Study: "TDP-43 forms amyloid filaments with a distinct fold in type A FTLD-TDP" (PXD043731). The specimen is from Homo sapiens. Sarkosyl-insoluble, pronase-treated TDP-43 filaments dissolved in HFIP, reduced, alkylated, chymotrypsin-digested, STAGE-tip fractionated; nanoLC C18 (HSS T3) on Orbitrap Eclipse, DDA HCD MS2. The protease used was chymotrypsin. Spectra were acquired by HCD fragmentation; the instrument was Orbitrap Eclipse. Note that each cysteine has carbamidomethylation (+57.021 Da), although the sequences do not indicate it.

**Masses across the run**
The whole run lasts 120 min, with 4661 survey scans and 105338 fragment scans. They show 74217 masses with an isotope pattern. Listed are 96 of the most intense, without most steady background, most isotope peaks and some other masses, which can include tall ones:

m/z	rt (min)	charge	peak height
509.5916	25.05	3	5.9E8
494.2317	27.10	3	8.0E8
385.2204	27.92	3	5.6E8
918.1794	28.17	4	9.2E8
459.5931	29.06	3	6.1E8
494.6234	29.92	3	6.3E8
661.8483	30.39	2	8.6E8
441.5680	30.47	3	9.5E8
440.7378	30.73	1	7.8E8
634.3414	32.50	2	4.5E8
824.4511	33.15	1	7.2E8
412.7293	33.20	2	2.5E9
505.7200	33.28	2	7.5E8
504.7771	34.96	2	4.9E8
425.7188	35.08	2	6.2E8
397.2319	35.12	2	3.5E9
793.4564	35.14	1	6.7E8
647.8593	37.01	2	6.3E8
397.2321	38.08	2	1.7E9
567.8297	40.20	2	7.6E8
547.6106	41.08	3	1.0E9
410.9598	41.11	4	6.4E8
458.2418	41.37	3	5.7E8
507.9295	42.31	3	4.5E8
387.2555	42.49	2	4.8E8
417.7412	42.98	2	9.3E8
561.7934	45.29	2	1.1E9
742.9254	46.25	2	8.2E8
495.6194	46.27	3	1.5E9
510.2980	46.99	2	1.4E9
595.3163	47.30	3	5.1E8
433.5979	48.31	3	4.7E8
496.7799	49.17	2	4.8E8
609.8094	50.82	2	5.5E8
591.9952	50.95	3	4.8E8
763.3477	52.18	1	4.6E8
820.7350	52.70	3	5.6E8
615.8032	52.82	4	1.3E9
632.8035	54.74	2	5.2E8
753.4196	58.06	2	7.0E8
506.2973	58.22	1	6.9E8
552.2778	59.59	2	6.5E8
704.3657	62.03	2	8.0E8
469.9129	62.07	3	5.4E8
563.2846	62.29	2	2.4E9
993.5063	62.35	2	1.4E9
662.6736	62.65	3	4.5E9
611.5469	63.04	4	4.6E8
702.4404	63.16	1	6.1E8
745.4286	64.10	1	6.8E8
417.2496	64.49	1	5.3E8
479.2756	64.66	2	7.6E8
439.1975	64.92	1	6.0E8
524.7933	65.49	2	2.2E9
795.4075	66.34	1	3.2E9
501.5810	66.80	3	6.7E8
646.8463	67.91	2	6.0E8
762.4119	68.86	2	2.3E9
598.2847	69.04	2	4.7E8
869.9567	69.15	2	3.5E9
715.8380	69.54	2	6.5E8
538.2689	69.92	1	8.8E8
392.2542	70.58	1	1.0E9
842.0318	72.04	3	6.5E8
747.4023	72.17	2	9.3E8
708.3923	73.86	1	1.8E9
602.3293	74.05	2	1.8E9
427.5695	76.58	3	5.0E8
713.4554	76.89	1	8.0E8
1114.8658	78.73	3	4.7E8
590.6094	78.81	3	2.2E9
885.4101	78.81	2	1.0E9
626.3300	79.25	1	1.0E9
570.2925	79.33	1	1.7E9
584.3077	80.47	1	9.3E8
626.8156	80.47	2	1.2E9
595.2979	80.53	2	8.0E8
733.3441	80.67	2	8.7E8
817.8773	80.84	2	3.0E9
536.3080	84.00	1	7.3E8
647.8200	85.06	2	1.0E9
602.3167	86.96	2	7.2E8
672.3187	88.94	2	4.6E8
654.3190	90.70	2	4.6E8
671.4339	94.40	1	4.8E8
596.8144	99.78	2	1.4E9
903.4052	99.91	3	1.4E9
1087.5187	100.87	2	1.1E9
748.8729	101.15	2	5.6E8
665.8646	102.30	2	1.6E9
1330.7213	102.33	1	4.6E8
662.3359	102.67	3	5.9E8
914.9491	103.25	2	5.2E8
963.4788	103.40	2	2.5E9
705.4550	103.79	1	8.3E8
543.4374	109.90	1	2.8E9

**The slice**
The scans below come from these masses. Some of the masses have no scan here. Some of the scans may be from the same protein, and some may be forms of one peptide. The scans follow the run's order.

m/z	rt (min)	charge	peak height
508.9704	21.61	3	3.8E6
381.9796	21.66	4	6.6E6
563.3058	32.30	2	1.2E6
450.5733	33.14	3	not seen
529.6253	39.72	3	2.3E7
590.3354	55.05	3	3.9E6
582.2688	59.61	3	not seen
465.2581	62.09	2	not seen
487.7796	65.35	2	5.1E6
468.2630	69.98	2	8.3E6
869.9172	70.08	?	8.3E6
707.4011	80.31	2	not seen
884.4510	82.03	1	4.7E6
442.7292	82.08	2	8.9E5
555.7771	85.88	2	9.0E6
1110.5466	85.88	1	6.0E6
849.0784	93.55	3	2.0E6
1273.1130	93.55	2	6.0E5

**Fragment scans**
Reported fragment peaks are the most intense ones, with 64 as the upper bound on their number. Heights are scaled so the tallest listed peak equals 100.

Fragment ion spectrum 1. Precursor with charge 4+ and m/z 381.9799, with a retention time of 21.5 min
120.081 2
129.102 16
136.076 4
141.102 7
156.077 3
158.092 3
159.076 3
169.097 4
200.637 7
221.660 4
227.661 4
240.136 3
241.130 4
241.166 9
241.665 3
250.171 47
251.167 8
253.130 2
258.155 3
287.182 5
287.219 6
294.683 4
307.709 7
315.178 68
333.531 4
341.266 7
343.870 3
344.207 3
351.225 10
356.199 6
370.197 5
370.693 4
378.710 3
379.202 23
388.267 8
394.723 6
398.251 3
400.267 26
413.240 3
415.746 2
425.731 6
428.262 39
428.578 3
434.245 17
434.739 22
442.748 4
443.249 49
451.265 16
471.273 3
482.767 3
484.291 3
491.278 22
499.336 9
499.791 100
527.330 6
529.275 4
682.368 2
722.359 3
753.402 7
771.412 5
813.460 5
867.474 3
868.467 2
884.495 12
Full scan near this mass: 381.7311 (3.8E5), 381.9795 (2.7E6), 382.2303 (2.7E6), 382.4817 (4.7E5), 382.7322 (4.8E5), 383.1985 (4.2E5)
Suggested sequence: GTRLVPAERREKL - 99%
Source protein: Caveolae-associated protein 1 (CAVIN1, Q6NZI2)
Fragment annotation:
499.791 → y8(2+)
315.178 → b3
428.262 → b4
400.267 → a4
491.278 → y8-NH3(2+)
451.265 → y7(2+)
884.495 → y7-NH3
351.225 → y5(2+)
499.336 → a5
141.102 → int. PA-CO
527.330 → b5
287.182 → a3
813.460 → y6-NH3
442.748 → y7-NH3(2+)
169.097 → int. PA
333.531 → y8(3+)
158.092 → b3(2+)
159.076 → b2
258.155 → int. TR
415.746 → y6(2+)

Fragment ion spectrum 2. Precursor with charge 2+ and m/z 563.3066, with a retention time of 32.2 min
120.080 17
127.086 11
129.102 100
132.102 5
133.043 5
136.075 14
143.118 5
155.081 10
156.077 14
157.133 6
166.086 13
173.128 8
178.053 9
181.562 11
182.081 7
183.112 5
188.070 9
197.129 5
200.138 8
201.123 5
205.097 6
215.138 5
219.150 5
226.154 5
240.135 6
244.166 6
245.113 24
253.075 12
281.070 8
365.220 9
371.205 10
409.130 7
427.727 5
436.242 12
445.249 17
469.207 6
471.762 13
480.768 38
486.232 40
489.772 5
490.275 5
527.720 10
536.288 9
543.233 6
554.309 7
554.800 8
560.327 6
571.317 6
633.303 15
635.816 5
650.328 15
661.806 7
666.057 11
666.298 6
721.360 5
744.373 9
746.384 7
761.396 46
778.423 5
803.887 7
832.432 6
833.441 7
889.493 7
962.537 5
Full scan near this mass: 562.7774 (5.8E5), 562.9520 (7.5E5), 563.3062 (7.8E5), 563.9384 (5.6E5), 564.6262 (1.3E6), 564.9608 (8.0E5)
Suggested sequence: RVDDFKKAF - 99%
Source protein: Caveolae-associated protein 1 (CAVIN1, Q6NZI2)
Fragment annotation:
761.396 → b6
486.232 → b4
480.768 → b8(2+)
120.080 → immonium F
445.249 → b7(2+)
633.303 → b5
471.762 → b8-H2O(2+)
166.086 → y1
436.242 → b7-H2O(2+)
371.205 → b3
365.220 → y3
744.373 → b6-NH3
889.493 → b7
469.207 → b4-NH3

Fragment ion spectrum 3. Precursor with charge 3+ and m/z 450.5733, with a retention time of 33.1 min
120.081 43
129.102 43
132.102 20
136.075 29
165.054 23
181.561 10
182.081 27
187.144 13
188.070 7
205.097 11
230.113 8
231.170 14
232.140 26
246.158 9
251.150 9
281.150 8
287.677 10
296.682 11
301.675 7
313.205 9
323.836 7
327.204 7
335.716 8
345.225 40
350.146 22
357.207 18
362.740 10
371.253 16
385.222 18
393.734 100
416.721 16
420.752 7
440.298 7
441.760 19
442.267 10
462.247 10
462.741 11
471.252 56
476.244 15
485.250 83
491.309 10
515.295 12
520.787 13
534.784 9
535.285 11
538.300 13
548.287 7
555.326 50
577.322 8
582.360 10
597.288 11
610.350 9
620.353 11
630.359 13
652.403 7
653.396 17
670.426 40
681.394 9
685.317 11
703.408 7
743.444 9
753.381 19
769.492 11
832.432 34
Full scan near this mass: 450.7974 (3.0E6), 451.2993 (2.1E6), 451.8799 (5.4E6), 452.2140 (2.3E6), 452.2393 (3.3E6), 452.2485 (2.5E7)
Suggested sequence: RKSFTPDHVVY at M+1 - 99%
Source protein: Caveolae-associated protein 1 (CAVIN1, Q6NZI2)
Fragment annotation:
485.250 → b8(2+)
120.081 → immonium F
832.432 → b7
136.075 → immonium Y
182.081 → y1
350.146 → int. PDH
416.721 → b7(2+)
476.244 → b8-H2O(2+)
620.353 → b5
535.285 → b9(2+) 13C
534.784 → b9(2+)
251.150 → b4-H2O(2+)
281.150 → y2
301.675 → b5-H2O(2+)
548.287 → int. PDHVV

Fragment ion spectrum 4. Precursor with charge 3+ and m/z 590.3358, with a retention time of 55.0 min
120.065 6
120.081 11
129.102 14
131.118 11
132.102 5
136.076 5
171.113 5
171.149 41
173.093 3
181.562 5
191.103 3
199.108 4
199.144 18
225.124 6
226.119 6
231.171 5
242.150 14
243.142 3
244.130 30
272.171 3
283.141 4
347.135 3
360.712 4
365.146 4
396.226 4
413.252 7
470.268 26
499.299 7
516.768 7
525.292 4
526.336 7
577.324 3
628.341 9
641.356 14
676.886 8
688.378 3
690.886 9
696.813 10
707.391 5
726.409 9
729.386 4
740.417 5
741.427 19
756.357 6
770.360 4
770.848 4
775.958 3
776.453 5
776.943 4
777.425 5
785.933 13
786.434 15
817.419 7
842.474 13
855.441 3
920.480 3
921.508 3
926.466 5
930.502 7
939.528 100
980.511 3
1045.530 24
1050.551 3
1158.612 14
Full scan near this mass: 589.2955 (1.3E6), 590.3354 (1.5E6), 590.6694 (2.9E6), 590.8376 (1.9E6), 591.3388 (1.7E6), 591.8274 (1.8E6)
Suggested sequence: VVLGNKIDLENRQVAT - 99%
Source protein: Ras-related protein Rab-7a (RAB7A, P51149)
Fragment annotation:
171.149 → a2
1045.530 → y9
199.144 → b2
786.434 → y14(2+) 13C
1158.612 → y10
785.933 → y14(2+)
413.252 → int. LGNK
930.502 → y8
817.419 → y7
120.065 → y1
777.425 → y14-NH3(2+)
740.417 → b13(2+)
729.386 → y13(2+)
688.378 → y6
191.103 → y2
173.093 → y2-H2O

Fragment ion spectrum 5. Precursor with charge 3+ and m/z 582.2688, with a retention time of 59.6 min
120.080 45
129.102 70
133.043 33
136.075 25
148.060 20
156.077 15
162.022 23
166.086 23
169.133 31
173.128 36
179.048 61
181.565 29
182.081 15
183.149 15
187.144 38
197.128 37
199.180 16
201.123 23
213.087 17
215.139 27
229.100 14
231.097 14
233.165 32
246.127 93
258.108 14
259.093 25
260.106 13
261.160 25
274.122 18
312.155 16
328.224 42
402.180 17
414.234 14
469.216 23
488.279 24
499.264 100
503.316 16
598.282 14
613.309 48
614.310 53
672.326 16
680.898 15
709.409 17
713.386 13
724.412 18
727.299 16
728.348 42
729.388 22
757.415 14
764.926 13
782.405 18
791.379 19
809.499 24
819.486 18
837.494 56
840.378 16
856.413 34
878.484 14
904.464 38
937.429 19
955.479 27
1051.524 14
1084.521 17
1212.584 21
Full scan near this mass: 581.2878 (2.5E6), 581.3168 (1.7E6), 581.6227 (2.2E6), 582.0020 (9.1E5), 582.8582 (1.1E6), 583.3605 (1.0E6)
Suggested sequence: CLQMQEVQGDRMHL - 99%
Source protein: Arf-GAP with Rho-GAP domain, ANK repeat and PH domain-containing protein 2 (ARAP2, Q8WZ64)
Fragment annotation:
246.127 → a2
728.348 → y6
856.413 → y7
133.043 → a1
955.479 → y8
1212.584 → y10
274.122 → b2
1084.521 → y9
402.180 → b3
598.282 → y10-NH3(2+)

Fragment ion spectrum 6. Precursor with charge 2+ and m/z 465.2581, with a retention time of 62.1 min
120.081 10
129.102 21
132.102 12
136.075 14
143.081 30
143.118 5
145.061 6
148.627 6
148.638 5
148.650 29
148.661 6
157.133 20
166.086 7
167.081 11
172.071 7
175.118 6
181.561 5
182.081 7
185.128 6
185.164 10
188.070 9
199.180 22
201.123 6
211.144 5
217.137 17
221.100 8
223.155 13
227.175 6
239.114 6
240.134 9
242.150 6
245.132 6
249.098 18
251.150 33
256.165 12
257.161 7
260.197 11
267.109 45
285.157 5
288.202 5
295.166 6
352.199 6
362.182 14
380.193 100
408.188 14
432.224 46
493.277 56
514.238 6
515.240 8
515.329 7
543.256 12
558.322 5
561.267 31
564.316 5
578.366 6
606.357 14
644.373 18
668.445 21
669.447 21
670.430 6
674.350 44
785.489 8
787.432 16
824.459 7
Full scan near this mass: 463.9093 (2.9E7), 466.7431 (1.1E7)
Suggested sequence: AAIIEHLY - 99%
Source protein: Arf-GAP with Rho-GAP domain, ANK repeat and PH domain-containing protein 2 (ARAP2, Q8WZ64)
Fragment annotation:
380.193 → int. IEH
493.277 → int. IIEH
432.224 → y3
674.350 → y5
561.267 → y4
143.081 → b2
787.432 → y6
362.182 → int. IEH-H2O
136.075 → immonium Y
543.256 → y4-H2O
256.165 → b3
182.081 → y1
295.166 → y2

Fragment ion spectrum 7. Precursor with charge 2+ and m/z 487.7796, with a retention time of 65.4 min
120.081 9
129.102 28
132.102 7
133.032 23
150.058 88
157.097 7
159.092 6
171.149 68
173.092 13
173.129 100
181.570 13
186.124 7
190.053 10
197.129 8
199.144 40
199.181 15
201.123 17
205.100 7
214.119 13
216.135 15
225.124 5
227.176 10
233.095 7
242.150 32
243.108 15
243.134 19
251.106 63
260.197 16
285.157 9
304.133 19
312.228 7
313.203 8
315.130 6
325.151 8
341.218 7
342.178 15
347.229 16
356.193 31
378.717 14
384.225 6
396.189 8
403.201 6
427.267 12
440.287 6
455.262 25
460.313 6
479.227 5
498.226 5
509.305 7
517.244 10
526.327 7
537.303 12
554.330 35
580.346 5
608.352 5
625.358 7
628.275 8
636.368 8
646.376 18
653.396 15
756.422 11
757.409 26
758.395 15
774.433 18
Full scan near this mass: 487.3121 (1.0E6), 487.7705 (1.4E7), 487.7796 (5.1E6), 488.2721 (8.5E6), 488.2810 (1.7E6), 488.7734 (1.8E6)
Suggested sequence: SIQGELSKL - 99%
Source protein: Caveolae-associated protein 1 (CAVIN1, Q6NZI2)
Fragment annotation:
173.129 → a2
757.409 → y7-NH3
646.376 → y6
774.433 → y7
201.123 → b2
260.197 → y2
347.229 → y3
378.717 → y7-H2O(2+)
756.422 → y7-H2O
132.102 → y1
315.130 → int. QGE
460.313 → y4

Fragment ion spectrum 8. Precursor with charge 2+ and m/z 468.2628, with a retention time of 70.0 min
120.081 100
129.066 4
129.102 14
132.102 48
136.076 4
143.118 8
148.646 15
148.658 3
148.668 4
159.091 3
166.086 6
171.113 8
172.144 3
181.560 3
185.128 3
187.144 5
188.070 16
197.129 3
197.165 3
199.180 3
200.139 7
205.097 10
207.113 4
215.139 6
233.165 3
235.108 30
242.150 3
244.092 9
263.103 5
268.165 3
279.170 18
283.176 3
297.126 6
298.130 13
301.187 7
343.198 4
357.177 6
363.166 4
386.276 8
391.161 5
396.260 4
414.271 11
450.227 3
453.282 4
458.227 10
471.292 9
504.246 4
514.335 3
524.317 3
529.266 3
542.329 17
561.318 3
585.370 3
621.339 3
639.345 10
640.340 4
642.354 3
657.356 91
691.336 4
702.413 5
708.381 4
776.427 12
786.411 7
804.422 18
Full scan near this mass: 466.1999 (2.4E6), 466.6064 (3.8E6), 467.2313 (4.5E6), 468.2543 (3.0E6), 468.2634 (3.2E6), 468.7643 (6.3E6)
Suggested sequence: KATIGADFL - 99%
Source protein: Ras-related protein Rab-7a (RAB7A, P51149)
Fragment annotation:
120.081 → immonium F
657.356 → b7
132.102 → y1
235.108 → int. DF-CO
279.170 → y2
804.422 → b8
542.329 → b6
776.427 → a8
414.271 → b4
639.345 → b7-H2O
244.092 → int. GAD
471.292 → b5
171.113 → int. IG
386.276 → a4
143.118 → int. IG-CO
301.187 → b3
786.411 → b8-H2O
200.139 → b2
215.139 → int. TI
357.177 → int. IGAD
187.144 → int. TI-CO
391.161 → int. GADF
263.103 → int. DF
129.066 → int. GA
504.246 → y5-H2O
343.198 → int. ATIG
396.260 → b4-H2O
453.282 → b5-H2O
524.317 → b6-H2O
242.150 → int. IGA
172.144 → a2
197.129 → int. TI-H2O
514.335 → a6
283.176 → b3-H2O

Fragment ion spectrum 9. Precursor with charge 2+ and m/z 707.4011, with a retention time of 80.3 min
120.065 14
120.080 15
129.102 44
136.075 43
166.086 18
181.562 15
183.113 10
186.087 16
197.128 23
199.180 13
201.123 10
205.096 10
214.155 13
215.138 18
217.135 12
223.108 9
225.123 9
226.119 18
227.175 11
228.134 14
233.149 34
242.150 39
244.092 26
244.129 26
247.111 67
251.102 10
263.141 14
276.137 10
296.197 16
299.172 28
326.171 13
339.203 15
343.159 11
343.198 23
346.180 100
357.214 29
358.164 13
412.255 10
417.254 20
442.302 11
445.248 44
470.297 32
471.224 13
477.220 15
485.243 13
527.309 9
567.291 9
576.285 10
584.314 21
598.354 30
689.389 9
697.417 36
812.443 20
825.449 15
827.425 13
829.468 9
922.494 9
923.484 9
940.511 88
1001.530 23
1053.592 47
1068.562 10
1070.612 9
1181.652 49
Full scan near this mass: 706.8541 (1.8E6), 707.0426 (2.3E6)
Suggested sequence: DKIIGAVDQIQLT - 99%
Source protein: Caveolae-associated protein 1 (CAVIN1, Q6NZI2)
Fragment annotation:
940.511 → b9
1181.652 → b11
1053.592 → b10
242.150 → int. IGA
697.417 → b7
233.149 → y2
470.297 → b4
598.354 → b6
357.214 → b3
244.129 → b2
343.198 → y3-H2O
812.443 → b8
215.138 → y2-H2O
226.119 → b2-H2O
339.203 → b3-H2O
120.065 → y1
228.134 → int. GAV
343.159 → int. VDQ
442.302 → a4
922.494 → b9-H2O
923.484 → b9-NH3

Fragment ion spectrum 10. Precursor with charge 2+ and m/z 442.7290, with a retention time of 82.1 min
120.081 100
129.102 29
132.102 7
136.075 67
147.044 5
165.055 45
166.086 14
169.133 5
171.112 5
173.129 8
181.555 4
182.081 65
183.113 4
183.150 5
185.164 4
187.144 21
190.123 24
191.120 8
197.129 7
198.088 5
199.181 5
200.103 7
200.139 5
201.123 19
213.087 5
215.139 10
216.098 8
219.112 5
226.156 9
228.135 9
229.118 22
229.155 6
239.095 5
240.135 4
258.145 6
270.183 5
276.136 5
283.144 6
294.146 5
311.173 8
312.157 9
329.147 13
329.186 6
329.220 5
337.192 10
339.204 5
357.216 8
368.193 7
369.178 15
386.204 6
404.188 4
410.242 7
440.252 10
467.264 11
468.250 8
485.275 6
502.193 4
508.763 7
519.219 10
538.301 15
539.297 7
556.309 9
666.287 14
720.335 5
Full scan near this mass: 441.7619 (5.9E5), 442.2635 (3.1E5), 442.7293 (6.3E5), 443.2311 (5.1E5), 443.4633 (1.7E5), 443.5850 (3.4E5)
Suggested sequence: QSLGVAFY - 95%
Source protein: Ras-related protein Rab-7a (RAB7A, P51149)
Fragment annotation:
120.081 → immonium F
136.075 → immonium Y
182.081 → y1
201.123 → int. SL
538.301 → b6-H2O
369.178 → b4-NH3
329.147 → y2
467.264 → b5-H2O
312.157 → b3-NH3
228.135 → int. GVA
556.309 → b6
216.098 → b2
357.216 → int. SLGV
311.173 → b3-H2O
191.120 → int. AF-CO
173.129 → int. SL-CO
468.250 → b5-NH3
368.193 → b4-H2O
258.145 → int. SLG
329.186 → b3
386.204 → b4
485.275 → b5
198.088 → b2-H2O
270.183 → int. LGV
219.112 → int. AF
171.112 → int. LG
240.135 → int. SLG-H2O
183.113 → int. SL-H2O

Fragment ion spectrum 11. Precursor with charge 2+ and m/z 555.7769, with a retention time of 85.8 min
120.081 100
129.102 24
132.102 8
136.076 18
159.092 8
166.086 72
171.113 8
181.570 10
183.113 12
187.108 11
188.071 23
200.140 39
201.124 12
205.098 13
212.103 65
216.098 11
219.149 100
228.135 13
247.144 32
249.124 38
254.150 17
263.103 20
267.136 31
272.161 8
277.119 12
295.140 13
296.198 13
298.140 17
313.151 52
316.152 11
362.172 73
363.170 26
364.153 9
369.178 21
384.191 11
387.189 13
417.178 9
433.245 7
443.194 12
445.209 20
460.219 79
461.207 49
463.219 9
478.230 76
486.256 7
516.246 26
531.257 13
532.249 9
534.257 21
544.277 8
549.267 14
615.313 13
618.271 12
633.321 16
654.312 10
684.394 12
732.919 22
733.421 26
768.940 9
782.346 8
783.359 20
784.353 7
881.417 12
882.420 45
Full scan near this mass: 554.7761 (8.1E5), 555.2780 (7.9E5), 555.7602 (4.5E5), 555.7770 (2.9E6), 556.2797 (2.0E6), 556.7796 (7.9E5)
Suggested sequence: VFDVTAPNTF - 95%
Source protein: Ras-related protein Rab-7a (RAB7A, P51149)
Fragment annotation:
219.149 → a2
120.081 → immonium F
460.219 → y4-H2O
478.230 → y4
362.172 → b3
166.086 → y1
212.103 → int. PN
313.151 → int. PNT
461.207 → y4-NH3
249.124 → y2-H2O
247.144 → b2
267.136 → y2
363.170 → y3-H2O
263.103 → int. FD
254.150 → int. VTA-H2O
298.140 → int. DVT-H2O
633.321 → b6
549.267 → y5
531.257 → y5-H2O
615.313 → b6-H2O
387.189 → int. DVTA
295.140 → int. PNT-H2O
183.113 → int. VT-H2O
201.124 → int. VT
316.152 → int. DVT
216.098 → int. NT
384.191 → int. TAPN
364.153 → y3-NH3
463.219 → int. FDVT
272.161 → int. VTA
544.277 → b5-H2O

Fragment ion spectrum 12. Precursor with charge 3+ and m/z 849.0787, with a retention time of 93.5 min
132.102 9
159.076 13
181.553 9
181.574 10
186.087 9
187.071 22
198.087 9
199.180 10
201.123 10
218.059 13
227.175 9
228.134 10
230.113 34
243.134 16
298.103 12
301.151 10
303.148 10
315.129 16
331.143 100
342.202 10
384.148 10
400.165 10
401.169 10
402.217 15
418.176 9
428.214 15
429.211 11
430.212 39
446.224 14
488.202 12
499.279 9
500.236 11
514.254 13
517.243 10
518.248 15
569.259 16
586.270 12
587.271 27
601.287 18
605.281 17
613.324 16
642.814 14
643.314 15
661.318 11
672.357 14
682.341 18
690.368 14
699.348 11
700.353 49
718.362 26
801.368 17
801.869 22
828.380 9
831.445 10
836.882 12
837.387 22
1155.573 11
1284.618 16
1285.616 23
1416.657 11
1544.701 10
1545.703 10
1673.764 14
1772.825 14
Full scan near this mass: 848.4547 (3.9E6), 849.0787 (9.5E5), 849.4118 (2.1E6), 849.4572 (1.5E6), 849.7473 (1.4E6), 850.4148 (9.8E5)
Suggested sequence: TQAQLEERQAEMEGAVQSIQGEL - 90%
Source protein: Caveolae-associated protein 1 (CAVIN1, Q6NZI2)
Fragment annotation:
230.113 → b2
1285.616 → b11 13C
837.387 → b15(2+) 13C
801.869 → b14(2+) 13C
801.368 → b14(2+)
1284.618 → b11
243.134 → y2-H2O
428.214 → y4-H2O
643.314 → b11(2+) 13C
446.224 → y4
642.814 → b11(2+)
836.882 → b15(2+)
1155.573 → b10
429.211 → b4
1545.703 → b13 13C
1544.701 → b13
301.151 → b3
132.102 → y1
828.380 → b15-NH3(2+)

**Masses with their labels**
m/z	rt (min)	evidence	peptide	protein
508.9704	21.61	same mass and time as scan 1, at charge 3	GTRLVPAERREKL	CAVIN1
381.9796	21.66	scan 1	GTRLVPAERREKL	CAVIN1
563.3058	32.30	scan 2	RVDDFKKAF	CAVIN1
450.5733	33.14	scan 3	RKSFTPDHVVY at M+1	CAVIN1
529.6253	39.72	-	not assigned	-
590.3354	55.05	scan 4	VVLGNKIDLENRQVAT	RAB7A
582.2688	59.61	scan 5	CLQMQEVQGDRMHL	ARAP2
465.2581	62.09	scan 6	AAIIEHLY	ARAP2
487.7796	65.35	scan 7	SIQGELSKL	CAVIN1
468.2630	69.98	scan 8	KATIGADFL	RAB7A
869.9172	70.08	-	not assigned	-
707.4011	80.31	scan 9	DKIIGAVDQIQLT	CAVIN1
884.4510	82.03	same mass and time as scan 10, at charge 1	QSLGVAFY	RAB7A
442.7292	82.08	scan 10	QSLGVAFY	RAB7A
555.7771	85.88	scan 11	VFDVTAPNTF	RAB7A
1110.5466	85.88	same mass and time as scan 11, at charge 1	VFDVTAPNTF	RAB7A
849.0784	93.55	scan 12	TQAQLEERQAEMEGAVQSIQGEL	CAVIN1
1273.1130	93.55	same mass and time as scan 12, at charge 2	TQAQLEERQAEMEGAVQSIQGEL	CAVIN1

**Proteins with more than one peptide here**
- Scans 1, 2, 3, 7, 9 and 12: 6 peptides of Caveolae-associated protein 1 (CAVIN1, Q6NZI2). These scans cover residues 59-96, 228-236, 278-290 and 298-308 of its 390 residues.
- Scans 4, 8, 10 and 11: 4 peptides of Ras-related protein Rab-7a (RAB7A, P51149). These scans cover residues 38-46, 71-78, 87-96 and 121-136 of its 207 residues.
- Scans 5 and 6: 2 peptides of Arf-GAP with Rho-GAP domain, ANK repeat and PH domain-containing protein 2 (ARAP2, Q8WZ64). These scans cover residues 1047-1060 and 1241-1248 of its 1704 residues.